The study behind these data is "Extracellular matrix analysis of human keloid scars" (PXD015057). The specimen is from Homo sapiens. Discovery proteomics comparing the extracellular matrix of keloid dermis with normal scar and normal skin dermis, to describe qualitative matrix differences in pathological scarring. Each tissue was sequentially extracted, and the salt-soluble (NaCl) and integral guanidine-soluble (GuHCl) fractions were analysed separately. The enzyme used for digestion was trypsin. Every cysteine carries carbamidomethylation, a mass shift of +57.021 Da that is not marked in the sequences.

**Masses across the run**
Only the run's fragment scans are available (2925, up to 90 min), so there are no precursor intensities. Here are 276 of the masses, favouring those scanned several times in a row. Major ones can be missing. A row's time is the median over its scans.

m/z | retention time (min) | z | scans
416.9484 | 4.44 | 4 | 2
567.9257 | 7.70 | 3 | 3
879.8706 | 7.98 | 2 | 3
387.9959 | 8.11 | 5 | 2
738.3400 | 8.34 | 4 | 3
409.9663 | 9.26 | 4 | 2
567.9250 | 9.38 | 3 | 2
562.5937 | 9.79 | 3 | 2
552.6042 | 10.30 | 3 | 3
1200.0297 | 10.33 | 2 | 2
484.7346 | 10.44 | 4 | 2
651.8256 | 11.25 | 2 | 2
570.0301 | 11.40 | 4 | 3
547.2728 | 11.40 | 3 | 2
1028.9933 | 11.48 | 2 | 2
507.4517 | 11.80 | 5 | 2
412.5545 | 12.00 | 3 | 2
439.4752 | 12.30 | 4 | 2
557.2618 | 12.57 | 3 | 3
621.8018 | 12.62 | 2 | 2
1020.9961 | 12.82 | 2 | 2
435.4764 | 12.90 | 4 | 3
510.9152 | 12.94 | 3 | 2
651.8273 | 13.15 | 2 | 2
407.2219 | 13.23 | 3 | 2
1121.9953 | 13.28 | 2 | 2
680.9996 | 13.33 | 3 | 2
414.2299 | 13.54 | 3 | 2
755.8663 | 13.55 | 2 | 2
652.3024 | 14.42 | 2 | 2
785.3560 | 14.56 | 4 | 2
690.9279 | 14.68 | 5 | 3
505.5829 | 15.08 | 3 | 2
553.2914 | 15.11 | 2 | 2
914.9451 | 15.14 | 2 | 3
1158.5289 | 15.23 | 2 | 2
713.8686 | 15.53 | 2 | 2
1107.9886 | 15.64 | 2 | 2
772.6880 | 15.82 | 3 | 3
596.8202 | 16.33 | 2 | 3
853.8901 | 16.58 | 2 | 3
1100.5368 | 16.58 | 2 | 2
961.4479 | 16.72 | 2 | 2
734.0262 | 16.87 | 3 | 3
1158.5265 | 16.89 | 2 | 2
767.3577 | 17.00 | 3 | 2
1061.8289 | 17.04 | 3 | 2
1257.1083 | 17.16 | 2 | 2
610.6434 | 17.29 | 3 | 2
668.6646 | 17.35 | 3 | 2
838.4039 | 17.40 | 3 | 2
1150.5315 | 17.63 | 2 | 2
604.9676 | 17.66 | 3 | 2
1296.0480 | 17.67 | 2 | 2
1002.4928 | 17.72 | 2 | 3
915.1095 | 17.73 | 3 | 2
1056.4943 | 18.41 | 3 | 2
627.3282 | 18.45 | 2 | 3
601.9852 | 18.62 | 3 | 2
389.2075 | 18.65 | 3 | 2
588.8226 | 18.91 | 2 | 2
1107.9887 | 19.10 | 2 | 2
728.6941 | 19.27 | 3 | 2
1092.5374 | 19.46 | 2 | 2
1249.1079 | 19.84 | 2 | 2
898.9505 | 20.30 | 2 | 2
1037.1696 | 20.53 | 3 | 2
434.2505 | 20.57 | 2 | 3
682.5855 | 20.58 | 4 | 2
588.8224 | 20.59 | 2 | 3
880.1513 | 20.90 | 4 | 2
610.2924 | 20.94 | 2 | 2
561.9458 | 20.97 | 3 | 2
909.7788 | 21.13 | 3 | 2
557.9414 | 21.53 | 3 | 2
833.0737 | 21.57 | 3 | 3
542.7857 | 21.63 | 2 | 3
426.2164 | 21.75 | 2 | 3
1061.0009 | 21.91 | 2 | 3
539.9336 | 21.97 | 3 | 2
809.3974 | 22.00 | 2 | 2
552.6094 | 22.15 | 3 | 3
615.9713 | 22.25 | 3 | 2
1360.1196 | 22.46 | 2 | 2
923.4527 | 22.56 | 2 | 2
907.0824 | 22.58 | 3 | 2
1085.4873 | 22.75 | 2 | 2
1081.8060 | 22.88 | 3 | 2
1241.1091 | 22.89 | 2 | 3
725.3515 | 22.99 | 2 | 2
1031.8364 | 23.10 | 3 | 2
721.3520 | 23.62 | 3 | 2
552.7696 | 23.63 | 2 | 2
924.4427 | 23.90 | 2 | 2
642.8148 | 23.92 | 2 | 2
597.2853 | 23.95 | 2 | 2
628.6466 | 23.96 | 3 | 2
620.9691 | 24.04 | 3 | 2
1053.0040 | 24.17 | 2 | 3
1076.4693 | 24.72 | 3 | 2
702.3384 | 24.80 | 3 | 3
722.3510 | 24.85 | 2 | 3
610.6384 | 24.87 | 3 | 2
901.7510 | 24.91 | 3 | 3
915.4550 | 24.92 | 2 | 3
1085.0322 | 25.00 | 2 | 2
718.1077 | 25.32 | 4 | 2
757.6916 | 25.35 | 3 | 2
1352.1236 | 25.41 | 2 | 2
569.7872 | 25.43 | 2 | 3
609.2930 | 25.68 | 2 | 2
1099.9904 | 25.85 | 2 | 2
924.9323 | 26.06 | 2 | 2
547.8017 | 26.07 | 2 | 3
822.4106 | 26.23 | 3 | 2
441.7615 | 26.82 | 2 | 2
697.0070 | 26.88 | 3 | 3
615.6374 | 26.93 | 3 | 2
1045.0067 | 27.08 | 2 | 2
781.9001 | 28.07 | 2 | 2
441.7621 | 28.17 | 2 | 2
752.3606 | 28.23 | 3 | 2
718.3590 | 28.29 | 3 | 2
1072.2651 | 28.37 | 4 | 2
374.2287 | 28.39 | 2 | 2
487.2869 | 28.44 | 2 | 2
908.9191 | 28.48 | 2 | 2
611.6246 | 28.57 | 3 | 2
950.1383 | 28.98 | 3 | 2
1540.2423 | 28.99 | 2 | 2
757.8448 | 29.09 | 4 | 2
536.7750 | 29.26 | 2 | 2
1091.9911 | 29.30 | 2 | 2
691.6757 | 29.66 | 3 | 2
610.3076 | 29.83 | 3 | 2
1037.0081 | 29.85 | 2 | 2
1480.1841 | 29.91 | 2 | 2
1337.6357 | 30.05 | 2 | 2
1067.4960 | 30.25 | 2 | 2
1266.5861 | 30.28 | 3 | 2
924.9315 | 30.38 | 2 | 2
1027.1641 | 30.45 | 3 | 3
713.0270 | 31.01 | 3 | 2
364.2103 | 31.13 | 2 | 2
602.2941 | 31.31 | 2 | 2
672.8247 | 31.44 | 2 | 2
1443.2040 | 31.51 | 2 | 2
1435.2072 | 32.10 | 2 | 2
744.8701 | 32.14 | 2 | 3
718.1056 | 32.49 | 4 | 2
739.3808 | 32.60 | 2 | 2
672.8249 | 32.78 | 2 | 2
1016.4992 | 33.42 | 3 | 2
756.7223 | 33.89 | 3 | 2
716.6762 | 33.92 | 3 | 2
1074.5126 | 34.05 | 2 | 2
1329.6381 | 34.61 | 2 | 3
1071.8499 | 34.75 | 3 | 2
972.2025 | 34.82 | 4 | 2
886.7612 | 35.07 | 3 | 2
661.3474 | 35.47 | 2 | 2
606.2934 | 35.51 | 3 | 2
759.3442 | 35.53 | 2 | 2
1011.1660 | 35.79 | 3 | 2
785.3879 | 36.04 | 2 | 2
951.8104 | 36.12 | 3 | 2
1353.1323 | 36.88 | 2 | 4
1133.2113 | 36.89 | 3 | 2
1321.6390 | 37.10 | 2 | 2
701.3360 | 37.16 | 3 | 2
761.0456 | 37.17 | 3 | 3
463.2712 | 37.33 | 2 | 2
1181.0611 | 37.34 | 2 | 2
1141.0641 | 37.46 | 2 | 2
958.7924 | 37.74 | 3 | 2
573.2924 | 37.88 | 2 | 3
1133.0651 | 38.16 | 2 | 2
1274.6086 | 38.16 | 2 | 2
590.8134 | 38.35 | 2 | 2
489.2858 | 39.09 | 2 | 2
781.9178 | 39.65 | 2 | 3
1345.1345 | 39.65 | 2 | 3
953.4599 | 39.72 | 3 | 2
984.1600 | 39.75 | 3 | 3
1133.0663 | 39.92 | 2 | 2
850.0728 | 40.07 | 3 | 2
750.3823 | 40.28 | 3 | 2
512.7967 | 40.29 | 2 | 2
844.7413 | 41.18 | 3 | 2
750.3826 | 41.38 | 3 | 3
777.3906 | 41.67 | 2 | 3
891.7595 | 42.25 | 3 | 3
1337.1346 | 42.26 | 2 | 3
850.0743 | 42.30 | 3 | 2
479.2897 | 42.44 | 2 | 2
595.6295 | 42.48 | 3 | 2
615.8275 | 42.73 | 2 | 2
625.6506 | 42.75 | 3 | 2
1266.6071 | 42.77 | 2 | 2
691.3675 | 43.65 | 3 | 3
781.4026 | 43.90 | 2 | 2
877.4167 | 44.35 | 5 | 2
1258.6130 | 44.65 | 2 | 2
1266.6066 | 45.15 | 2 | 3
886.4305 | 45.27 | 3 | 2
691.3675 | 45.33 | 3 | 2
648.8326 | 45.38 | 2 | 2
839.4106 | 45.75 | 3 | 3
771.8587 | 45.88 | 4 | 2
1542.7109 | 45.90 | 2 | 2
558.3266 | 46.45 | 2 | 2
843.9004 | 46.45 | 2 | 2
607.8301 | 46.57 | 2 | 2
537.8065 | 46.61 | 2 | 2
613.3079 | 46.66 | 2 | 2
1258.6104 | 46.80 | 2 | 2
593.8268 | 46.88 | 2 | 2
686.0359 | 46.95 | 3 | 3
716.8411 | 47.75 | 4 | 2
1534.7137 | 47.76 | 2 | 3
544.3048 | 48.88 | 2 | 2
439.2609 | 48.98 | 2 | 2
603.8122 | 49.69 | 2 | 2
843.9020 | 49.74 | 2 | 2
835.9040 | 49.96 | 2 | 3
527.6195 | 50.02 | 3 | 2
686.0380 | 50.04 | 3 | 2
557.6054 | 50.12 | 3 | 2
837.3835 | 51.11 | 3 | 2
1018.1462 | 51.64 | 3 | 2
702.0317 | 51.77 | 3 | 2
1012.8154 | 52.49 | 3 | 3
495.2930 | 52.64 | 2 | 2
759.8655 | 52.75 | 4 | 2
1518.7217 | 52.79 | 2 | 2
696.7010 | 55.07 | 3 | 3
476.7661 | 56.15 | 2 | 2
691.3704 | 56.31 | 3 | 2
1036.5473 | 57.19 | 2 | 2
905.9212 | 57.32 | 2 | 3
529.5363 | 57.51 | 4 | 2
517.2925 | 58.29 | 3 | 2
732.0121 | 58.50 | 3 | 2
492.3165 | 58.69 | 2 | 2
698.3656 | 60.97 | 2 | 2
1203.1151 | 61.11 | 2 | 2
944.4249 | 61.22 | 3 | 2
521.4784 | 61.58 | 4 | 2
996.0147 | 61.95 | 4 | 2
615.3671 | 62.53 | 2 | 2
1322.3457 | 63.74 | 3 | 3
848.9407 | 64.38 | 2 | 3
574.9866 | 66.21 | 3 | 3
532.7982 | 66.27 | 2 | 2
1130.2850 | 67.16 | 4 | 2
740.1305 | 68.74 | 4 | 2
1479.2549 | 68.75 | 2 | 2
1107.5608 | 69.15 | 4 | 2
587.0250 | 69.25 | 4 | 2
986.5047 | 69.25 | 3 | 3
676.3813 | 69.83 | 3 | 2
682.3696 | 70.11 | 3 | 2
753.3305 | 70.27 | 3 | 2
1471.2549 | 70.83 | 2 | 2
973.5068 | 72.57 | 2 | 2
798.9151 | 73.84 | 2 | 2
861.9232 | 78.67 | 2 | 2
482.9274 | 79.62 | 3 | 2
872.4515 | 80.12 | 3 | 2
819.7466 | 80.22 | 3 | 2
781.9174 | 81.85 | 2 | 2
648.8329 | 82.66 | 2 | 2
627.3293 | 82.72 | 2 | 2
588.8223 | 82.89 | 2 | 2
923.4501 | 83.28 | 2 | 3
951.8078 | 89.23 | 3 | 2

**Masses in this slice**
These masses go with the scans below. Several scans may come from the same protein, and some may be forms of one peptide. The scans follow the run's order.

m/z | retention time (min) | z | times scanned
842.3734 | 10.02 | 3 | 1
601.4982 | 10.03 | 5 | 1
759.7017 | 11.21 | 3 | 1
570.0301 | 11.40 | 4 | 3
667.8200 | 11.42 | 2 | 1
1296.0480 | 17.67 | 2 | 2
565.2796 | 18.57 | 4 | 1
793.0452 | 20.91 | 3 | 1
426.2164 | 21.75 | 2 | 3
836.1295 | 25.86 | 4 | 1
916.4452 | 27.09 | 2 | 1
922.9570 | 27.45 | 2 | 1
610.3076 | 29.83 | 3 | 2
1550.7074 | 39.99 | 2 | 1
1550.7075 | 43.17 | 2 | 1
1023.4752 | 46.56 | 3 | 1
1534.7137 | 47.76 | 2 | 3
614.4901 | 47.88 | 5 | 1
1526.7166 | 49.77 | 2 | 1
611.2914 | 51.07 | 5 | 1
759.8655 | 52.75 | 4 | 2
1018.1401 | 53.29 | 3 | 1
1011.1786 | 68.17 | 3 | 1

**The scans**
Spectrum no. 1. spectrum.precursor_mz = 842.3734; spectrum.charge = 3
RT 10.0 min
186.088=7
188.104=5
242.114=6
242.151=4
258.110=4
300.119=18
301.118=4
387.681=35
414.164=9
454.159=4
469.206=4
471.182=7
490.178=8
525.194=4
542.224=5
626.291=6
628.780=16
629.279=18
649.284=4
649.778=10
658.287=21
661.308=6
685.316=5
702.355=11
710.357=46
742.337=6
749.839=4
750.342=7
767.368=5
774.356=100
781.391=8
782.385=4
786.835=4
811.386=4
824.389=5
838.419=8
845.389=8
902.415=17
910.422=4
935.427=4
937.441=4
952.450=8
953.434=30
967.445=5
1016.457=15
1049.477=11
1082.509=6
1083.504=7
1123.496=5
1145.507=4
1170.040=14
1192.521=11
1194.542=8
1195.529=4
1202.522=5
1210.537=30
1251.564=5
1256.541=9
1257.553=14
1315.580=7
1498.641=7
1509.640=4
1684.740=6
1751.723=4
Peptide candidates:
1. GDAGP(ox)AGPKGEP(ox)GSP(ox)GENGAP(ox)GQM(ox)GPR | 0.45
2. GDAGP(ox)AGPKGEP(ox)GSP(ox)GENGAP(ox)GQMGP(ox)R | 0.20
The site of the modification is ambiguous.
Marked peaks (top candidate):
661.308 → y6
774.356 → y7 +P(ox)
387.681 → y7++
845.389 → y8 +A
902.415 → y9 +G
1016.457 → y10 +N
1145.507 → y11 +E
1202.522 → y12 +G
1315.580 → y13 +P(ox)
658.287 → y13++
786.835 → y16++ +P(ox)GS
301.118 → b4
414.164 → b5 +P(ox)
542.224 → b7 +AG
767.368 → b9 +PK
824.389 → b10 +G
953.434 → b11 +E
1123.496 → b13 +P(ox)G
1210.537 → b14 +S
1509.640 → b17 +P(ox)GE
1751.723 → b20 +NGA
710.357 → y7-CH4SO
781.391 → y8-CH4SO
838.419 → y9-CH4SO
1251.564 → y13-CH4SO
626.291 → y13-CH4SO++
649.284 → y13-H2O++
649.778 → y13-NH3++
750.342 → b9-NH3
935.427 → b11-H2O
1192.521 → b14-H2O
186.088 → internal-GQ
242.114 → internal-AGP(ox)
258.110 → internal-P(ox)GS
300.119 → internal-GEP(ox)
471.182 → internal-P(ox)GENG

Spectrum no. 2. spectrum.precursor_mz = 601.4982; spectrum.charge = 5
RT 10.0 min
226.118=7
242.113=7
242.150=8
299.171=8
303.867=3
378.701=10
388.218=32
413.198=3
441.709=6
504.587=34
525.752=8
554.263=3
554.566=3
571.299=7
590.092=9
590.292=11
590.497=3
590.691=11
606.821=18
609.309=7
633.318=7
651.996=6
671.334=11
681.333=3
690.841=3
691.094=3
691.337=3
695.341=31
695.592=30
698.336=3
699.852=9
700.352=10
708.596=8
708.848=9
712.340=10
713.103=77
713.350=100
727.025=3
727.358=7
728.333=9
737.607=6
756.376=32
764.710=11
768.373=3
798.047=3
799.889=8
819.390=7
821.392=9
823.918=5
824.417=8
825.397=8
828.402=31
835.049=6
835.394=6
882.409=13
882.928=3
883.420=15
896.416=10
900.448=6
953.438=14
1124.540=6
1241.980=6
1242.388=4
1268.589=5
Peptide candidates:
1. GPAGERGSP(ox)GPAGP(ox)KGSP(ox)GEAGRP(ox)GEAGLP(ox)GAK | 0.30
Marked peaks:
388.218 → y4
571.299 → y12++
606.821 → y13++ +A
671.334 → y14++ +E
699.852 → y15++ +G
756.376 → y16++ +P(ox)
504.587 → y16+++
799.889 → y17++ +S
828.402 → y18++ +G
651.996 → y21+++ +GP(ox)K
727.025 → y24+++ +GPA
764.710 → y25+++ +P(ox)
590.092 → y32^5
226.118 → b3 +GPA
712.340 → b8
825.397 → b9 +P(ox)
413.198 → b9++
882.409 → b10 +G
441.709 → b10++
525.752 → b12++ +PA
554.263 → b13++ +G
896.416 → b20++
835.049 → b28+++
690.841 → y15-H2O++
691.337 → y15-NH3++
819.390 → y18-H2O++
242.113 → internal-AGP(ox)
242.150 → internal-AGL
299.171 → internal-GP(ox)K
590.292 → y32^5 M+1
590.497 → y32^5 M+2
700.352 → y15++ M+1
727.358 → y24+++ M+1

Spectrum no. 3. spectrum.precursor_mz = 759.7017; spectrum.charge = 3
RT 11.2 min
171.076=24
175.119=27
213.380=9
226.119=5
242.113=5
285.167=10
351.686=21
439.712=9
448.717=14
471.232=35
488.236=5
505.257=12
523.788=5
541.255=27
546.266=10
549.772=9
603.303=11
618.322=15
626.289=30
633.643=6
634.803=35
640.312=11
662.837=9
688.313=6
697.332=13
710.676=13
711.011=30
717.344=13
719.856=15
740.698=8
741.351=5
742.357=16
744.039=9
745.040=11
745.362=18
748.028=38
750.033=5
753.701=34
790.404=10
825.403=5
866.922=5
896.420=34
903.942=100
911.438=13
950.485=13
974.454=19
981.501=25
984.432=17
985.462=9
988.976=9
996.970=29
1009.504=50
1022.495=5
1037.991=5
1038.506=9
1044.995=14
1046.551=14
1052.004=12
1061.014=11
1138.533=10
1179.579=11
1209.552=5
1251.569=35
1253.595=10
Peptide candidates:
1. GARGEP(ox)GPTGLP(ox)GPP(ox)GERGGP(ox)GSR | 0.35
Marked peaks:
175.119 → y1 +R
546.266 → y6
351.686 → y7++ +R
549.772 → y11++
634.803 → y13++ +P(ox)G
719.856 → y15++ +GL
903.942 → y19++
996.970 → y21++ +GE
740.698 → y23+++ +AR
285.167 → b3 +GAR
471.232 → b5 +GE
896.420 → b10
448.717 → b10++
1009.504 → b11 +L
505.257 → b11++
1179.579 → b13 +P(ox)G
1052.004 → b23++
541.255 → y11-NH3++
1138.533 → y12-NH3
1251.569 → y13-NH3
626.289 → y13-NH3++
439.712 → b10-H2O++
753.701 → precursor-H2O+++
171.076 → internal-P(ox)G

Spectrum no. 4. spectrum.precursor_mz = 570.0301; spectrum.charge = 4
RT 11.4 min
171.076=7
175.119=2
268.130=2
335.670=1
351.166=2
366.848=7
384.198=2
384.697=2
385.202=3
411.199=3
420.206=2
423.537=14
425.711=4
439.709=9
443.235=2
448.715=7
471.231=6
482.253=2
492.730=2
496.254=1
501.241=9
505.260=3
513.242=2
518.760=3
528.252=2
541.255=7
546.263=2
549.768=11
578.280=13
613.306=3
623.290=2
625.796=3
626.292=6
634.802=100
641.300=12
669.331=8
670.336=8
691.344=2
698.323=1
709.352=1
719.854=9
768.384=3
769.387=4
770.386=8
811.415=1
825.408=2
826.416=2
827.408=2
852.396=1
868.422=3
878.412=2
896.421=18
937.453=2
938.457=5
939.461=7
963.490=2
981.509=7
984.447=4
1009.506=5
Peptide candidates:
1. GARGEP(ox)GPTGLP(ox)GPP(ox)GERGGP(ox)GSR | 0.40
Marked peaks:
175.119 → y1 +R
546.263 → y6
501.241 → y10++
549.768 → y11++ +P
366.848 → y11+++
578.280 → y12++ +G
634.802 → y13++ +P(ox)
423.537 → y13+++
691.344 → y14++ +L
719.854 → y15++ +G
770.386 → y16++ +T
471.231 → b5
641.300 → b7 +P(ox)G
420.206 → b9++ +PT
896.421 → b10 +G
448.715 → b10++
1009.506 → b11 +L
505.260 → b11++
528.252 → y6-H2O
984.447 → y10-NH3
492.730 → y10-NH3++
541.255 → y11-NH3++
625.796 → y13-H2O++
626.292 → y13-NH3++
623.290 → b7-H2O
411.199 → b9-H2O++
878.412 → b10-H2O
439.709 → b10-H2O++
496.254 → b11-H2O++
443.235 → a5
613.306 → a7
868.422 → a10
981.509 → a11
171.076 → internal-P(ox)G
268.130 → internal-P(ox)GP
384.198 → internal-RGGP(ox)
513.242 → internal-P(ox)GERG

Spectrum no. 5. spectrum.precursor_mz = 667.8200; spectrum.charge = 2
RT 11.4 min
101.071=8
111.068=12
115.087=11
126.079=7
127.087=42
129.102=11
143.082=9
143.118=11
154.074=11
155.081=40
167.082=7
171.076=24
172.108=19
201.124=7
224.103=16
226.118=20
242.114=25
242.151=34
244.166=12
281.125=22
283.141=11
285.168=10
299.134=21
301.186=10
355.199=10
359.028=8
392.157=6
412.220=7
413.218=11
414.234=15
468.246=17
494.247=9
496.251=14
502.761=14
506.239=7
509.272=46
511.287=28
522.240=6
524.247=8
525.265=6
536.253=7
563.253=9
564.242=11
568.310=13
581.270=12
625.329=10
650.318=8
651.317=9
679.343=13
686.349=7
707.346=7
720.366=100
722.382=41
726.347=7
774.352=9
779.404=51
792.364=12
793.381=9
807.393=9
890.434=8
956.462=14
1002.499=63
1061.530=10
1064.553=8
Peptide candidates: none found

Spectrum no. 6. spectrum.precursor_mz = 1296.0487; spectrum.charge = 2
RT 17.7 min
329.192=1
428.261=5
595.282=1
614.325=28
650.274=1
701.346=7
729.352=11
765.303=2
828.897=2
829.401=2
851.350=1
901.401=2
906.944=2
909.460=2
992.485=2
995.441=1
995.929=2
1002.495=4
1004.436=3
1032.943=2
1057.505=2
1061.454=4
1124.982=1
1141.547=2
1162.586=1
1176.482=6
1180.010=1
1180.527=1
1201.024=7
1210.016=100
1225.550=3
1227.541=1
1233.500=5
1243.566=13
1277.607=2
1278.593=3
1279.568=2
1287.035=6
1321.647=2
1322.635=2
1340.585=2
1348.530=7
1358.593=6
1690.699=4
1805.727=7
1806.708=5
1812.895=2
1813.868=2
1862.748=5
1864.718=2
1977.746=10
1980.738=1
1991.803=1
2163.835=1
Peptide candidates:
1. GDP(ox)GPSGPP(ox)GPP(ox)GDDGERGDDGEVGPR | 0.65
Marked peaks:
329.192 → y3 +GPR
428.261 → y4 +V
614.325 → y6 +GE
729.352 → y7 +D
901.401 → y9 +GD
1057.505 → y10 +R
1243.566 → y12 +GE
1358.593 → y13 +D
1004.436 → y20++
1032.943 → y21++ +G
1124.982 → y23++ +PS
1210.016 → y25++ +P(ox)G
851.350 → b10
1061.454 → b12 +PP(ox)
1233.500 → b14 +GD
1348.530 → b15 +D
1690.699 → b18 +GER
1862.748 → b20 +GD
2163.835 → b23 +DGE
1225.550 → y12-H2O
1340.585 → y13-H2O
995.929 → y20-NH3++
1201.024 → y25-H2O++
1287.035 → precursor-H2O++

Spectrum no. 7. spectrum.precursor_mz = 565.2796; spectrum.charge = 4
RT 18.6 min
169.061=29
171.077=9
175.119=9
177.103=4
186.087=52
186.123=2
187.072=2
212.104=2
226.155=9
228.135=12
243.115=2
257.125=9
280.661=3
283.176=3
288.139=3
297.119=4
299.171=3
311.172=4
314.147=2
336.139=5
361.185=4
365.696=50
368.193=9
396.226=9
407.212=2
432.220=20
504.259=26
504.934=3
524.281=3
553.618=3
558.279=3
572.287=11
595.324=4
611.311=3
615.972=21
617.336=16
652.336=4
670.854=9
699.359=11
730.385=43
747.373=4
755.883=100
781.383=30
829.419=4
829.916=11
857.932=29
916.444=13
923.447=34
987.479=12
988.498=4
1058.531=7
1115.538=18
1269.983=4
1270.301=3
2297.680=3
Peptide candidates:
1. GQAGVMGFP(ox)GPKGAAGEP(ox)GKAGER | 0.90
Marked peaks:
175.119 → y1 +R
361.185 → y3 +GE
432.220 → y4 +A
280.661 → y5++ +K
617.336 → y6 +G
730.385 → y7 +P(ox)
365.696 → y7++
916.444 → y9 +GE
987.479 → y10 +A
1058.531 → y11 +A
1115.538 → y12 +G
558.279 → y12++
670.854 → y14++ +PK
699.359 → y15++ +G
755.883 → y16++ +P(ox)
504.259 → y16+++
829.419 → y17++ +F
857.932 → y18++ +G
923.447 → y19++ +M
615.972 → y19+++
186.087 → b2 +GQ
257.125 → b3 +A
314.147 → b4 +G
572.287 → b12++
747.373 → y16-NH3++
169.061 → b2-NH3
297.119 → b4-NH3
171.077 → internal-P(ox)G
186.123 → internal-KG
187.072 → internal-GE
226.155 → internal-PK
228.135 → internal-AGV
283.176 → internal-GPK
288.139 → internal-GVM
299.171 → internal-P(ox)GK
336.139 → internal-MGF
396.226 → internal-P(ox)GPK
524.281 → internal-P(ox)GPKGA

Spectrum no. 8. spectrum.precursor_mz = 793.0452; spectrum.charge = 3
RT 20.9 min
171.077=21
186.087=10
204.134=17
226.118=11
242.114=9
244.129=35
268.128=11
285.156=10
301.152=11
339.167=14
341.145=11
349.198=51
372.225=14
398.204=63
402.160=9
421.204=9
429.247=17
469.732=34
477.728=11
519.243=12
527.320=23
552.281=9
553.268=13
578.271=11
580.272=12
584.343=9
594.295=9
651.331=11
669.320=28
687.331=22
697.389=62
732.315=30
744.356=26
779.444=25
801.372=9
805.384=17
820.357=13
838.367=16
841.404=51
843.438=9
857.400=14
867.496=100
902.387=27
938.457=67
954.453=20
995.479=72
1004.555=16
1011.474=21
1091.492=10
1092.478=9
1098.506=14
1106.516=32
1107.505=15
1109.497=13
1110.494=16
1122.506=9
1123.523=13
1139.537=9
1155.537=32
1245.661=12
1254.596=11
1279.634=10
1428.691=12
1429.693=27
Peptide candidates: no confident match

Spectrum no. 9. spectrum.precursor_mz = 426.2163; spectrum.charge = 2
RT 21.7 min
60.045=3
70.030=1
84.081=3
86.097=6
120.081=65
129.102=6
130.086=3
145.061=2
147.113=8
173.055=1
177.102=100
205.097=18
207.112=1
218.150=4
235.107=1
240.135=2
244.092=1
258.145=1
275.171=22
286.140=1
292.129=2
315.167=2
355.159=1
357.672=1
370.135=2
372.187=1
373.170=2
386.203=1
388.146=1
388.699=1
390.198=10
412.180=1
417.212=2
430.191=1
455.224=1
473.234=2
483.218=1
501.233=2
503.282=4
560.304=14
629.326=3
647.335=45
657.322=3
Peptide candidates:
1. GFSGLDGAK | 0.99
Marked peaks:
147.113 → y1 +K
218.150 → y2 +A
275.171 → y3 +G
390.198 → y4 +D
503.282 → y5 +L
560.304 → y6 +G
647.335 → y7 +S
205.097 → b2 +GF
292.129 → b3 +S
129.102 → y1-H2O
130.086 → y1-NH3
258.145 → y3-NH3
372.187 → y4-H2O
373.170 → y4-NH3
629.326 → y7-H2O
315.167 → y7-H2O++
388.699 → y8-H2O++
177.102 → a2
417.212 → precursor-H2O++
145.061 → internal-SG
173.055 → internal-DG
207.112 → internal-FS-CO
235.107 → internal-FS
244.092 → internal-DGA
286.140 → internal-GLD
60.045 → Imm-S
84.081 → Imm-K-NH3
86.097 → Imm-L/I
120.081 → Imm-F

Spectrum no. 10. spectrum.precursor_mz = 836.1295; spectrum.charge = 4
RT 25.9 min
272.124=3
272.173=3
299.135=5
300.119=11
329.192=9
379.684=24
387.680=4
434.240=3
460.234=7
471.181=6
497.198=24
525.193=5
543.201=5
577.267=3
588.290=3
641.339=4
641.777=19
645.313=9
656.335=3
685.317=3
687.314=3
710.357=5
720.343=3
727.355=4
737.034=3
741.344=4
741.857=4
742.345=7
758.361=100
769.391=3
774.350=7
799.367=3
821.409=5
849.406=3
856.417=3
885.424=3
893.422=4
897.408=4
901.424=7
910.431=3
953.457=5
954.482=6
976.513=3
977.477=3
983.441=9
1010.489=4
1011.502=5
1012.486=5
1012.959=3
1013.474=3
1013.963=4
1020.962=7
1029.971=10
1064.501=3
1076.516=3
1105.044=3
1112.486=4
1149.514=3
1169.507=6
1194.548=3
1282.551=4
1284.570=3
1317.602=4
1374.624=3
Peptide candidates:
1. GFSGLDGAKGDAGP(ox)AGPKGEP(ox)GSP(ox)GENGAP(ox)GQMGPR | 0.25
2. GFSGLDGAKGDAGP(ox)AGP(ox)KGEP(ox)GSPGENGAP(ox)GQMGPR | 0.05
The site of the modification is ambiguous.
Marked peaks (top candidate):
272.173 → y2 +PR
329.192 → y3 +G
460.234 → y4 +M
588.290 → y5 +Q
645.313 → y6 +G
758.361 → y7 +P(ox)
379.684 → y7++
1012.959 → y21++
577.267 → b6
1317.602 → b15
1374.624 → b16 +G
893.422 → b20++
741.344 → y7-NH3
983.441 → y10-NH3
1112.486 → y11-NH3
1169.507 → y12-NH3
1282.551 → y13-NH3
641.777 → y13-NH3++
687.314 → b8-H2O
1013.474 → b23-NH3++
299.135 → internal-P(ox)GQ
300.119 → internal-GEP(ox)
471.181 → internal-P(ox)GENG

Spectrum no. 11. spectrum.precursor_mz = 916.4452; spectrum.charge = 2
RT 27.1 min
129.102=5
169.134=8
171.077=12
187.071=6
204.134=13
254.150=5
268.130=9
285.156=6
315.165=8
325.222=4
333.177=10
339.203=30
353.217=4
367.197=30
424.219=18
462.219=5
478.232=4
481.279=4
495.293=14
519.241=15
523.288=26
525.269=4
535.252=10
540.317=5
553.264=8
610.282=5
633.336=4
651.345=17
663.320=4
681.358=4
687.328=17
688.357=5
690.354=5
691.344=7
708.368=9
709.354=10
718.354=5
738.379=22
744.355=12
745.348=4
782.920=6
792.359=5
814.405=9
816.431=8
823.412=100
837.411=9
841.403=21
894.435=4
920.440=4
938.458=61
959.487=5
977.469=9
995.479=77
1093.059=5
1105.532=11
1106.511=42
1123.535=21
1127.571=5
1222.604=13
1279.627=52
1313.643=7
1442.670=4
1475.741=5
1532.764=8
Peptide candidates:
1. GEP(ox)GPVGVQGPPGPAGEEGK | 0.90
Marked peaks:
204.134 → y2 +GK
333.177 → y3 +E
462.219 → y4 +E
519.241 → y5 +G
687.328 → y7 +PA
744.355 → y8 +G
841.403 → y9 +P
938.458 → y10 +P
995.479 → y11 +G
1123.535 → y12 +Q
1222.604 → y13 +V
1279.627 → y14 +G
1475.741 → y16 +PV
738.379 → y16++
1532.764 → y17 +G
823.412 → y18++ +P(ox)
187.071 → b2 +GE
553.264 → b6
610.282 → b7 +G
709.354 → b8 +V
837.411 → b9 +Q
894.435 → b10 +G
1313.643 → b15
129.102 → y1-H2O
315.165 → y3-H2O
920.440 → y10-H2O
977.469 → y11-H2O
1105.532 → y12-H2O
1106.511 → y12-NH3
814.405 → y18-H2O++
535.252 → b6-H2O
691.344 → b8-H2O
525.269 → a6
681.358 → a8
171.077 → internal-P(ox)G
254.150 → internal-GPV
268.130 → internal-P(ox)GP
285.156 → internal-GVQ
353.217 → internal-PVGV
367.197 → internal-P(ox)GPV
424.219 → internal-P(ox)GPVG
481.279 → internal-PVGVQ
523.288 → internal-P(ox)GPVGV

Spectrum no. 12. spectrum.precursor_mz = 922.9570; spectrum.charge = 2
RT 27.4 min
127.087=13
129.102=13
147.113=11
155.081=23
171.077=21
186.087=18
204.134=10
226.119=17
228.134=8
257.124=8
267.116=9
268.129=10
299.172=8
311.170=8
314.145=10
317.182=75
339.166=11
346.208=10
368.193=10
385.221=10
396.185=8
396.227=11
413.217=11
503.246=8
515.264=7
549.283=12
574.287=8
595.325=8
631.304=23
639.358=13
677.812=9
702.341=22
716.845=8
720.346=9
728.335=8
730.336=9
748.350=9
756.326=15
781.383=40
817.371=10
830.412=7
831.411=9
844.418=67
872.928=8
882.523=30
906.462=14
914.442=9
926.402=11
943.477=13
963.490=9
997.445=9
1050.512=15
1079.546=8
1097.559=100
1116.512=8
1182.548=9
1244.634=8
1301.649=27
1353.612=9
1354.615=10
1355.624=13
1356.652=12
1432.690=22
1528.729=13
Peptide candidates:
1. GQAGVMGFP(ox)GPKGAAGEP(ox)GK | 0.20
2. GQAGVMGFPGP(ox)KGAAGEP(ox)GK | 0.20
The site of the modification is ambiguous.
Marked peaks (top candidate):
147.113 → y1 +K
204.134 → y2 +G
317.182 → y3 +P(ox)
503.246 → y5 +GE
574.287 → y6 +A
702.341 → y8 +GA
1097.559 → y12
549.283 → y12++
1244.634 → y13 +F
1301.649 → y14 +G
1432.690 → y15 +M
716.845 → y15++
830.412 → y18++ +AGV
186.087 → b2 +GQ
257.124 → b3 +A
314.145 → b4 +G
413.217 → b5 +V
748.350 → b8 +MGF
1528.729 → b17
129.102 → y1-H2O
299.172 → y3-H2O
1079.546 → y12-H2O
396.185 → b5-NH3
730.336 → b8-H2O
385.221 → a5
720.346 → a8
914.442 → precursor-NH3++
127.087 → internal-GP-CO
155.081 → internal-GP
171.077 → internal-P(ox)G
228.134 → internal-AGV
268.129 → internal-P(ox)GP
396.227 → internal-P(ox)GPK

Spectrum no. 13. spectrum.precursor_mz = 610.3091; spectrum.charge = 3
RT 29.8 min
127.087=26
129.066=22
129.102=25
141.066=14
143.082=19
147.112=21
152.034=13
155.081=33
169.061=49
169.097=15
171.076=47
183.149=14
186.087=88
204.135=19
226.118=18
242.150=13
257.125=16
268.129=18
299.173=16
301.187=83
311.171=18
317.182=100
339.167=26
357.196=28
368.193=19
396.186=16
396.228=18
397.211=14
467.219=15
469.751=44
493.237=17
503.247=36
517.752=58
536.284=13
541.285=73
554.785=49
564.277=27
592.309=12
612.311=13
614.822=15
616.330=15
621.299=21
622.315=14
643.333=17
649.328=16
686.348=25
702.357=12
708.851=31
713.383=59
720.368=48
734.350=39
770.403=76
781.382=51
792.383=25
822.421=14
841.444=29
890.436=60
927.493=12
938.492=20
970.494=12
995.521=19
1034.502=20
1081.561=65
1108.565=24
Peptide candidates:
1. GQAGVMGFPGPKGAAGEP(ox)GK | 0.40
Marked peaks:
147.112 → y1 +K
204.135 → y2 +G
317.182 → y3 +P(ox)
503.247 → y5 +GE
927.493 → y10
1081.561 → y12 +PG
541.285 → y12++
614.822 → y13++ +F
643.333 → y14++ +G
708.851 → y15++ +M
822.421 → y18++ +AGV
186.087 → b2 +GQ
257.125 → b3 +A
129.102 → y1-H2O
299.173 → y3-H2O
169.061 → b2-NH3
396.186 → b5-NH3

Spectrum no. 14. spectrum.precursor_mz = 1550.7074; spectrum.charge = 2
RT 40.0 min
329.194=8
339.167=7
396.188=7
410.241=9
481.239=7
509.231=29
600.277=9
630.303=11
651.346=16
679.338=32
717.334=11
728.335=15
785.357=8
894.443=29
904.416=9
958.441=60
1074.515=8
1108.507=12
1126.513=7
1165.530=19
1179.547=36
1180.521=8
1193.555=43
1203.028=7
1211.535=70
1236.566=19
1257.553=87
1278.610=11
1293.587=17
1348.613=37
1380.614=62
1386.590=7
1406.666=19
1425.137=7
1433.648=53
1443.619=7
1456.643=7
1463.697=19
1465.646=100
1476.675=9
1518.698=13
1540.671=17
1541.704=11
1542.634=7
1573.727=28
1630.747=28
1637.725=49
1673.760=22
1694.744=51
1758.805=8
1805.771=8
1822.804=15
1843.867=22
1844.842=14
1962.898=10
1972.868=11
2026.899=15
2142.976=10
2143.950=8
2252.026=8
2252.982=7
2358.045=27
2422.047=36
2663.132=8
Peptide candidates:
1. GLP(ox)GPP(ox)GAP(ox)GPQGFQGPPGEP(ox)GEP(ox)GASGP(ox)MGPR | 0.35
2. GLP(ox)GPP(ox)GAP(ox)GPQGFQGPPGEP(ox)GEP(ox)GASGPM(ox)GPR | 0.30
The site of the modification is ambiguous.
Marked peaks (top candidate):
329.194 → y3 +GPR
630.303 → y6 +GP(ox)M
717.334 → y7 +S
958.441 → y10 +P(ox)GA
1257.553 → y13 +P(ox)GE
1386.590 → y14 +E
1443.619 → y15 +G
1540.671 → y16 +P
1637.725 → y17 +P
1694.744 → y18 +G
1822.804 → y19 +Q
2026.899 → y21 +GF
2252.026 → y23 +PQ
1126.513 → y23++
2422.047 → y25 +P(ox)G
1211.535 → y25++
2663.132 → y28 +P(ox)GA
1380.614 → y29++ +P
1465.646 → y31++ +P(ox)G
679.338 → b8
1074.515 → b12
1278.610 → b14 +GF
1406.666 → b15 +Q
1463.697 → b16 +G
1843.867 → b20
2142.976 → b23 +P(ox)GE
1805.771 → y19-NH3
1203.028 → y25-NH3++
1456.643 → y31-H2O++
651.346 → a8
1541.704 → precursor-H2O++
339.167 → internal-PP(ox)GA
396.188 → internal-P(ox)GPQ
600.277 → internal-P(ox)GPQGF

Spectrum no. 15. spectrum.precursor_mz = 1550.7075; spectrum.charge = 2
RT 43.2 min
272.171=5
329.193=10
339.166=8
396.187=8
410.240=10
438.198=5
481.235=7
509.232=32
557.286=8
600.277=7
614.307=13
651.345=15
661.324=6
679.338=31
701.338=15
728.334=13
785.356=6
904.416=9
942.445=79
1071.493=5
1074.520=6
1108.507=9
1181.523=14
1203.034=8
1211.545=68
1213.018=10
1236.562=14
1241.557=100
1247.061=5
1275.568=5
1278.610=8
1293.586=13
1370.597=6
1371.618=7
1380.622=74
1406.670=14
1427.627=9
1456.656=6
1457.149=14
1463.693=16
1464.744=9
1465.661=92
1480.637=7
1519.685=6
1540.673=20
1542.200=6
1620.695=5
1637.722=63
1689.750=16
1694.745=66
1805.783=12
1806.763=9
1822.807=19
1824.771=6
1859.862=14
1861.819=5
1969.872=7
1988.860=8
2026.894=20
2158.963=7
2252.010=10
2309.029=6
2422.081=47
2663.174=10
Peptide candidates:
1. GLP(ox)GPP(ox)GAP(ox)GPQGFQGPP(ox)GEP(ox)GEP(ox)GASGPMGPR | 0.70
Marked peaks:
272.171 → y2 +PR
329.193 → y3 +G
557.286 → y5 +PM
614.307 → y6 +G
701.338 → y7 +S
942.445 → y10 +P(ox)GA
1071.493 → y11 +E
1241.557 → y13 +P(ox)G
1370.597 → y14 +E
1427.627 → y15 +G
1540.673 → y16 +P(ox)
1637.722 → y17 +P
1694.745 → y18 +G
1822.807 → y19 +Q
1969.872 → y20 +F
2026.894 → y21 +G
2252.010 → y23 +PQ
2309.029 → y24 +G
2422.081 → y25 +P(ox)
1211.545 → y25++
1247.061 → y26++ +A
1275.568 → y27++ +G
2663.174 → y28 +P(ox)
1380.622 → y29++ +P
1465.661 → y31++ +P(ox)G
679.338 → b8
1074.520 → b12
1278.610 → b14 +GF
1406.670 → b15 +Q
1463.693 → b16 +G
1859.862 → b20
2158.963 → b23 +P(ox)GE
1620.695 → y17-NH3
1805.783 → y19-NH3
1203.034 → y25-NH3++
1371.618 → y29-H2O++
1456.656 → y31-H2O++
1457.149 → y31-NH3++
661.324 → b8-H2O
651.345 → a8
1542.200 → precursor-NH3++
339.166 → internal-PP(ox)GA
396.187 → internal-P(ox)GPQ
438.198 → internal-P(ox)GPP(ox)G
509.232 → internal-P(ox)GPP(ox)GA
600.277 → internal-P(ox)GPQGF

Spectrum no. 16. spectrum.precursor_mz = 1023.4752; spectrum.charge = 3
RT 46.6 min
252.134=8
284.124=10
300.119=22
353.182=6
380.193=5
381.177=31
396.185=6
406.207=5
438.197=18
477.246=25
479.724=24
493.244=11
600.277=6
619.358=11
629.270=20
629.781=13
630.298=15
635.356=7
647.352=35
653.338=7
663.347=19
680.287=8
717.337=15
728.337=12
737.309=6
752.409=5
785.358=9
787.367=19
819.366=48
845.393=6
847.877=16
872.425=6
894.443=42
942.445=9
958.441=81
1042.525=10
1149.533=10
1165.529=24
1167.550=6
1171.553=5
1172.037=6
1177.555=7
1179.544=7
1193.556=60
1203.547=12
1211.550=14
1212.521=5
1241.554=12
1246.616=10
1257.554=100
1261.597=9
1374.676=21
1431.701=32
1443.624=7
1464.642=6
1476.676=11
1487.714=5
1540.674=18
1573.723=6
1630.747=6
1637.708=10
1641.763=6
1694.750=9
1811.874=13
Peptide candidates:
1. GLP(ox)GPPGAPGPQGFQGPPGEP(ox)GEP(ox)GASGP(ox)MGPR | 0.10
2. GLPGPP(ox)GAPGPQGFQGPPGEP(ox)GEP(ox)GASGP(ox)MGPR | 0.10
3. GLPGPPGAP(ox)GPQGFQGPPGEP(ox)GEP(ox)GASGPM(ox)GPR | 0.05
4. GLPGPPGAP(ox)GPQGFQGPPGEP(ox)GEP(ox)GASGP(ox)MGPR | 0.05
The site of the modification is ambiguous.
Marked peaks (top candidate):
630.298 → y6
717.337 → y7 +S
845.393 → y9 +GA
958.441 → y10 +P(ox)
479.724 → y10++
1257.554 → y13 +P(ox)GE
629.270 → y13++
1443.624 → y15 +GE
1540.674 → y16 +P
1637.708 → y17 +P
819.366 → y17++
1694.750 → y18 +G
847.877 → y18++
1203.547 → y25++
663.347 → b8
1042.525 → b12
1246.616 → b14 +GF
1374.676 → b15 +Q
1431.701 → b16 +G
1811.874 → b20
635.356 → a8
252.134 → internal-GPP
284.124 → internal-PGE
300.119 → internal-GEP(ox)
380.193 → internal-PGPQ
381.177 → internal-PPGE
477.246 → internal-PPGAPG
493.244 → internal-P(ox)GPPGA

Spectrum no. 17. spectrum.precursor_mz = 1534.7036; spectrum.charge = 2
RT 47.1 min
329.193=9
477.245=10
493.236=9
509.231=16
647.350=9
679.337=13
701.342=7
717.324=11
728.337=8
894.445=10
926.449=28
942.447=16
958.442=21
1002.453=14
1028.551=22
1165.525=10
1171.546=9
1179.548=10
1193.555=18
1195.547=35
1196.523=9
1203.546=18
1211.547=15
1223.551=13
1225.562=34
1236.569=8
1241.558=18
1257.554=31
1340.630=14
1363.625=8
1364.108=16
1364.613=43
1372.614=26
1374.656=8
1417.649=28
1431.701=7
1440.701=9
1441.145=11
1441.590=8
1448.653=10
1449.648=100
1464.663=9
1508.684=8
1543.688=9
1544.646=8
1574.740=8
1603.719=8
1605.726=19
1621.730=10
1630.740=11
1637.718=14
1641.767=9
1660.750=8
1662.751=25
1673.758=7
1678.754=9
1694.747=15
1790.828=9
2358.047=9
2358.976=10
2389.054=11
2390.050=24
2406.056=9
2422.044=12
Peptide candidates:
1. GLP(ox)GPP(ox)GAP(ox)GPQGFQGPPGEP(ox)GEPGASGPMGPR | 0.20
2. GLP(ox)GPP(ox)GAP(ox)GPQGFQGPPGEPGEP(ox)GASGPMGPR | 0.15
The site of the modification is ambiguous.
Marked peaks (top candidate):
329.193 → y3 +GPR
701.342 → y7
926.449 → y10 +PGA
1225.562 → y13 +P(ox)GE
1508.684 → y16 +PGE
1605.726 → y17 +P
1662.751 → y18 +G
1790.828 → y19 +Q
2390.050 → y25
1195.547 → y25++
1364.613 → y29++
1449.648 → y31++ +P(ox)G
679.337 → b8
1441.145 → y31-NH3++
1543.688 → b17-NH3
509.231 → internal-P(ox)GPP(ox)GA

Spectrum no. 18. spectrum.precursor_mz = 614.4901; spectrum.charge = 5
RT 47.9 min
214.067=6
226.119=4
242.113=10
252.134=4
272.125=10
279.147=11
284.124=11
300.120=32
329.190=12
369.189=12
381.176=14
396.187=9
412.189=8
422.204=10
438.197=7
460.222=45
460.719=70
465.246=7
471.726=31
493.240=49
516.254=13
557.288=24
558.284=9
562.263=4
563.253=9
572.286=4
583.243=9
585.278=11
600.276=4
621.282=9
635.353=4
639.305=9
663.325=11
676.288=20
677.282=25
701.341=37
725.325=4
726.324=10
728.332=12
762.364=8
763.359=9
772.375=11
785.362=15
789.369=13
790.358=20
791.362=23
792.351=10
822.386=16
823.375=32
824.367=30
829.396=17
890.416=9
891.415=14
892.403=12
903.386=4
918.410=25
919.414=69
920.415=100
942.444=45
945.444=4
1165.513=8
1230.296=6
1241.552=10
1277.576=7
Peptide candidates:
1. GLP(ox)GPP(ox)GAPGPQGFQGPPGEP(ox)GEP(ox)GASGPMGPR | 0.15
2. GLP(ox)GPPGAP(ox)GPQGFQGPPGEP(ox)GEP(ox)GASGPMGPR | 0.15
3. GLP(ox)GPPGAPGPQGFQGPP(ox)GEP(ox)GEP(ox)GASGPMGPR | 0.10
The site of the modification is ambiguous.
Marked peaks (top candidate):
329.190 → y3 +GPR
557.288 → y5 +PM
279.147 → y5++
701.341 → y7 +SG
772.375 → y8 +A
829.396 → y9 +G
942.444 → y10 +P(ox)
471.726 → y10++
1241.552 → y13 +P(ox)GE
621.282 → y13++
677.282 → y14-NH3++
226.119 → internal-GAP
242.113 → internal-P(ox)GA
252.134 → internal-PGP
284.124 → internal-PGE
300.120 → internal-GEP(ox)
381.176 → internal-P(ox)GPP(ox)
396.187 → internal-P(ox)GAPG
438.197 → internal-P(ox)GPP(ox)G
493.240 → internal-PP(ox)GAPG

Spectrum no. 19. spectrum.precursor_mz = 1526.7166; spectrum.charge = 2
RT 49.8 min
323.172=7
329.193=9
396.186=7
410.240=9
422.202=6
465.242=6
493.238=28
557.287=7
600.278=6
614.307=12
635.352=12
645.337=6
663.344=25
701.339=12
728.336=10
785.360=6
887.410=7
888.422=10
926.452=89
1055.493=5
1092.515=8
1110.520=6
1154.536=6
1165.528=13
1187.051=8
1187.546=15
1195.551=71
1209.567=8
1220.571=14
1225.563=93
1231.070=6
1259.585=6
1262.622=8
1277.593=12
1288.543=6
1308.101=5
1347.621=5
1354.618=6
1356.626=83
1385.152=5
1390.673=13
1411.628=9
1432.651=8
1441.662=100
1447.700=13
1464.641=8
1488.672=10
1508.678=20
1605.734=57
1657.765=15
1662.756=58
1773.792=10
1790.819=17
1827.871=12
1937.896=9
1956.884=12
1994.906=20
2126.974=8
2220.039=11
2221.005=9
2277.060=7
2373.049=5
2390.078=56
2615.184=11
Peptide candidates:
1. GLP(ox)GPPGAP(ox)GPQGFQGPPGEP(ox)GEPGASGPMGPR | 0.75
Marked peaks:
329.193 → y3 +GPR
557.287 → y5 +PM
614.307 → y6 +G
701.339 → y7 +S
926.452 → y10 +PGA
1055.493 → y11 +E
1225.563 → y13 +P(ox)G
1354.618 → y14 +E
1411.628 → y15 +G
1508.678 → y16 +P
1605.734 → y17 +P
1662.756 → y18 +G
1790.819 → y19 +Q
1937.896 → y20 +F
1994.906 → y21 +G
2220.039 → y23 +PQ
1110.520 → y23++
2277.060 → y24 +G
2390.078 → y25 +P(ox)
1195.551 → y25++
1231.070 → y26++ +A
1259.585 → y27++ +G
2615.184 → y28 +P
1308.101 → y28++
1356.626 → y29++ +P
1385.152 → y30++ +G
1441.662 → y31++ +P(ox)
663.344 → b8
1262.622 → b14
1390.673 → b15 +Q
1447.700 → b16 +G
1827.871 → b20
2126.974 → b23 +P(ox)GE
1773.792 → y19-NH3
2373.049 → y25-NH3
1347.621 → y29-H2O++
1432.651 → y31-H2O++
323.172 → b4-H2O
645.337 → b8-H2O
635.352 → a8
396.186 → internal-P(ox)GPQ
422.202 → internal-P(ox)GPPG
493.238 → internal-P(ox)GPPGA
600.278 → internal-P(ox)GPQGF

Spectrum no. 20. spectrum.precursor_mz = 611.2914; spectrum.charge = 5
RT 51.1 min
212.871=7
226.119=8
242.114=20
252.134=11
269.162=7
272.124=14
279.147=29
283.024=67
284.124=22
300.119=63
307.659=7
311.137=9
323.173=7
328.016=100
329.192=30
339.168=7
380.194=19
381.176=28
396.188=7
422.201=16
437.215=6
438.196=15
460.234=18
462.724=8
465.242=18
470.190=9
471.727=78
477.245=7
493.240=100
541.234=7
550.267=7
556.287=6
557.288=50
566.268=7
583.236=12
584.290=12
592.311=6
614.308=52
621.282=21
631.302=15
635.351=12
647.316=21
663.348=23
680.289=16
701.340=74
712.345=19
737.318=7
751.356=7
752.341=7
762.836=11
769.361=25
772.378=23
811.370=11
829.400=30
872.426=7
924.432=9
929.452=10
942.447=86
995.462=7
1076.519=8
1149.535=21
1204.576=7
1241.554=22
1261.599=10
Peptide candidates:
1. GLP(ox)GPPGAPGPQGFQGPPGEP(ox)GEP(ox)GASGPMGPR | 0.25
2. GLPGPP(ox)GAPGPQGFQGPPGEP(ox)GEP(ox)GASGPMGPR | 0.10
The site of the modification is ambiguous.
Marked peaks (top candidate):
329.192 → y3 +GPR
460.234 → y4 +M
557.288 → y5 +P
279.147 → y5++
614.308 → y6 +G
307.659 → y6++
701.340 → y7 +S
772.378 → y8 +A
829.400 → y9 +G
942.447 → y10 +P(ox)
471.727 → y10++
1241.554 → y13 +P(ox)GE
621.282 → y13++
762.836 → y16++ +PGE
811.370 → y17++ +P
592.311 → b7
663.348 → b8 +A
924.432 → y10-H2O
462.724 → y10-H2O++
323.173 → b4-H2O
635.351 → a8
226.119 → internal-PQ
242.114 → internal-P(ox)GA
252.134 → internal-GPP
284.124 → internal-PGE
300.119 → internal-GEP(ox)
380.194 → internal-PGPQ
381.176 → internal-PPGE
422.201 → internal-P(ox)GPPG
437.215 → internal-PGPQG
470.190 → internal-P(ox)GEP(ox)G
477.245 → internal-PPGAPG
493.240 → internal-P(ox)GPPGA
583.236 → internal-PGEP(ox)GE

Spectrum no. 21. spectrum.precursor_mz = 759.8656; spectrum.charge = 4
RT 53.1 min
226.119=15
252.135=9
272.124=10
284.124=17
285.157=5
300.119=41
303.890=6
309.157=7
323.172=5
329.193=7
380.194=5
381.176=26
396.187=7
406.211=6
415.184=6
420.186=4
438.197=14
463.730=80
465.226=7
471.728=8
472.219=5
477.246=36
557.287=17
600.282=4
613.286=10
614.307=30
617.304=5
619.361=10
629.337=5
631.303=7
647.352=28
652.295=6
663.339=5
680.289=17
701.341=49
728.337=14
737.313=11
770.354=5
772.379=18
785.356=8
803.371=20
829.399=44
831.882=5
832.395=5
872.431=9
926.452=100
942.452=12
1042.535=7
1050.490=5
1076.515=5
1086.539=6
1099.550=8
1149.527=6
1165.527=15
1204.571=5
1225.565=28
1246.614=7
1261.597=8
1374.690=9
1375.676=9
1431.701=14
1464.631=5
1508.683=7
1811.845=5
Peptide candidates:
1. GLPGPPGAP(ox)GPQGFQGPPGEP(ox)GEPGASGPMGPR | 0.30
Marked peaks:
329.193 → y3 +GPR
557.287 → y5 +PM
614.307 → y6 +G
701.341 → y7 +S
772.379 → y8 +A
829.399 → y9 +G
926.452 → y10 +P
463.730 → y10++
1225.565 → y13 +P(ox)GE
613.286 → y13++
1508.683 → y16 +PGE
803.371 → y17++ +P
831.882 → y18++ +G
647.352 → b8
1042.535 → b12
1099.550 → b13 +G
1246.614 → b14 +F
1374.690 → b15 +Q
1431.701 → b16 +G
629.337 → b8-H2O
619.361 → a8
226.119 → internal-PQ
252.135 → internal-PGP
284.124 → internal-PGE
300.119 → internal-GEP(ox)
309.157 → internal-GPPG
323.172 → internal-PPGA
380.194 → internal-QGPP
381.176 → internal-PPGE
396.187 → internal-P(ox)GPQ
406.211 → internal-PGPPG
477.246 → internal-PGPPGA
600.282 → internal-P(ox)GPQGF

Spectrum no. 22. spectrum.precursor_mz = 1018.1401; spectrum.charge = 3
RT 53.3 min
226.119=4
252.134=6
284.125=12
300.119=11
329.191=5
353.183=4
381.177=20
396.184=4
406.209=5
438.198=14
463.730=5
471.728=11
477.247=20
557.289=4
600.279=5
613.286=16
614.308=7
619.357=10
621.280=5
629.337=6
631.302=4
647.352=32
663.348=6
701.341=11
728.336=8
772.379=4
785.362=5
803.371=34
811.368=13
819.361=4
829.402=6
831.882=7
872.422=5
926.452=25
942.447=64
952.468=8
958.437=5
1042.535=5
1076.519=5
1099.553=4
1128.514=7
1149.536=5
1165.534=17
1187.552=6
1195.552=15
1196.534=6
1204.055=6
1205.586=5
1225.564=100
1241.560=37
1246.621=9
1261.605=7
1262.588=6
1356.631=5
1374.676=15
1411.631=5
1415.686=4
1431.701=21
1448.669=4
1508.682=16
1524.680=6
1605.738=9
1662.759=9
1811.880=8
Peptide candidates:
1. GLPGPPGAP(ox)GPQGFQGPP(ox)GEPGEP(ox)GASGPMGPR | 0.30
Marked peaks:
329.191 → y3 +GPR
557.289 → y5 +PM
614.308 → y6 +G
701.341 → y7 +S
772.379 → y8 +A
829.402 → y9 +G
942.447 → y10 +P(ox)
471.728 → y10++
1128.514 → y12 +GE
1225.564 → y13 +P
613.286 → y13++
1411.631 → y15 +GE
1524.680 → y16 +P(ox)
811.368 → y17++ +P
647.352 → b8
1042.535 → b12
1099.553 → b13 +G
1246.621 → b14 +F
1374.676 → b15 +Q
1431.701 → b16 +G
629.337 → b8-H2O
619.357 → a8
226.119 → internal-PQ
252.134 → internal-PGP
284.125 → internal-GEP
300.119 → internal-P(ox)GE
406.209 → internal-PGPPG
477.247 → internal-PGPPGA
600.279 → internal-P(ox)GPQGF

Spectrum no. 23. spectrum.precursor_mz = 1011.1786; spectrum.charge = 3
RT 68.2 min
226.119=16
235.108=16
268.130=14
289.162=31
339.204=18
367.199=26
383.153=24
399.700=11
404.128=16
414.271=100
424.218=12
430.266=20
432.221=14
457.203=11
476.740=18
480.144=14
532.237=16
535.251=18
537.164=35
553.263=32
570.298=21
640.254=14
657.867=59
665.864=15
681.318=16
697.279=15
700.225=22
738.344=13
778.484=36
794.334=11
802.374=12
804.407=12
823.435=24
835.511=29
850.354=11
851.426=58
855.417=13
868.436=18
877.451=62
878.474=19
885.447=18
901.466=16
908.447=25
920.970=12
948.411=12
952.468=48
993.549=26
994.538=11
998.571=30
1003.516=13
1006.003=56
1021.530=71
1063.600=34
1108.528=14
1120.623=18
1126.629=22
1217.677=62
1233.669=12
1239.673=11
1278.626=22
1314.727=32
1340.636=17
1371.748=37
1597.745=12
Peptide candidates:
1. GIP(ox)GPVGEQGLP(ox)GSP(ox)GPDGPPGPMGPPGLPGLK | 0.35
Marked peaks:
414.271 → y4
778.484 → y8
835.511 → y9 +G
1063.600 → y11 +PM
1120.623 → y12 +G
1217.677 → y13 +P
1314.727 → y14 +P
657.867 → y14++
1371.748 → y15 +G
877.451 → y19++
920.970 → y20++ +S
1006.003 → y22++ +P(ox)G
851.426 → b9
908.447 → b10 +G
1021.530 → b11 +L
1278.626 → b14 +P(ox)GS
1003.516 → b11-H2O
823.435 → a9
268.130 → internal-P(ox)GP
367.199 → internal-P(ox)GPV
424.218 → internal-P(ox)GPVG
553.263 → internal-P(ox)GPVGE

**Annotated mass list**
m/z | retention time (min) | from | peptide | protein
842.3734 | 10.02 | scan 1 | GDAGP(ox)AGPKGEP(ox)GSP(ox)GENGAP(ox)GQM(ox)GPR (only a guess) | COL1A1, if the peptide is right
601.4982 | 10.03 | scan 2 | GPAGERGSP(ox)GPAGP(ox)KGSP(ox)GEAGRP(ox)GEAGLP(ox)GAK (only a guess) | COL1A1, if the peptide is right
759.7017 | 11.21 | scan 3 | GARGEP(ox)GPTGLP(ox)GPP(ox)GERGGP(ox)GSR (only a guess) | COL1A1, if the peptide is right
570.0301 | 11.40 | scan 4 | GARGEP(ox)GPTGLP(ox)GPP(ox)GERGGP(ox)GSR (only a guess) | COL1A1, if the peptide is right
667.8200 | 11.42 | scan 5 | no label | -
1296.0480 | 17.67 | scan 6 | GDP(ox)GPSGPP(ox)GPP(ox)GDDGERGDDGEVGPR (uncertain) | COL5A1, if the peptide is right
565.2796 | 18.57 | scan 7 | GQAGVMGFP(ox)GPKGAAGEP(ox)GKAGER | COL1A1
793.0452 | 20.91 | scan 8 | no label | -
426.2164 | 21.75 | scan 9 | GFSGLDGAK | COL1A1
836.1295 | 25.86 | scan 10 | GFSGLDGAKGDAGP(ox)AGPKGEP(ox)GSP(ox)GENGAP(ox)GQMGPR (only a guess) | COL1A1, if the peptide is right
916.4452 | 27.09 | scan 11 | GEP(ox)GPVGVQGPPGPAGEEGK | COL1A1
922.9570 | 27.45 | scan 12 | GQAGVMGFP(ox)GPKGAAGEP(ox)GK (only a guess) | COL1A1, if the peptide is right
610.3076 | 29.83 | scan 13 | GQAGVMGFPGPKGAAGEP(ox)GK (only a guess) | COL1A1, if the peptide is right
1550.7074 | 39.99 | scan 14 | GLP(ox)GPP(ox)GAP(ox)GPQGFQGPPGEP(ox)GEP(ox)GASGP(ox)MGPR (only a guess) | COL1A1, if the peptide is right
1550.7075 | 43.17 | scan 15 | GLP(ox)GPP(ox)GAP(ox)GPQGFQGPP(ox)GEP(ox)GEP(ox)GASGPMGPR (uncertain) | COL1A1, if the peptide is right
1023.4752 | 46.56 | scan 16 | GLP(ox)GPPGAPGPQGFQGPPGEP(ox)GEP(ox)GASGP(ox)MGPR (only a guess) | COL1A1, if the peptide is right
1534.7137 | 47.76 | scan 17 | GLP(ox)GPP(ox)GAP(ox)GPQGFQGPPGEP(ox)GEPGASGPMGPR (only a guess) | COL1A1, if the peptide is right
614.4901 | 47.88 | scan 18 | GLP(ox)GPP(ox)GAPGPQGFQGPPGEP(ox)GEP(ox)GASGPMGPR (only a guess) | COL1A1, if the peptide is right
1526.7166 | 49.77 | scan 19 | GLP(ox)GPPGAP(ox)GPQGFQGPPGEP(ox)GEPGASGPMGPR (uncertain) | COL1A1, if the peptide is right
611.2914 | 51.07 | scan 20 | GLP(ox)GPPGAPGPQGFQGPPGEP(ox)GEP(ox)GASGPMGPR (only a guess) | COL1A1, if the peptide is right
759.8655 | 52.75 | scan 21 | GLPGPPGAP(ox)GPQGFQGPPGEP(ox)GEPGASGPMGPR (only a guess) | COL1A1, if the peptide is right
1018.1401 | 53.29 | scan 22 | GLPGPPGAP(ox)GPQGFQGPP(ox)GEPGEP(ox)GASGPMGPR (only a guess) | COL1A1, if the peptide is right
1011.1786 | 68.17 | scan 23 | GIP(ox)GPVGEQGLP(ox)GSP(ox)GPDGPPGPMGPPGLPGLK (only a guess) | COL5A1, if the peptide is right

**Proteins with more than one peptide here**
- Scans 7, 9 and 11: 3 peptides of Collagen alpha-1(I) chain (COL1A1, P02452). These scans cover residues 269-277, 449-468 and 575-598 of its 1464 residues. Scans 1, 2, 3, 4, 10, 12, 13, 14, 15, 16, 17, 18, 19, 20, 21 and 22 may belong here too.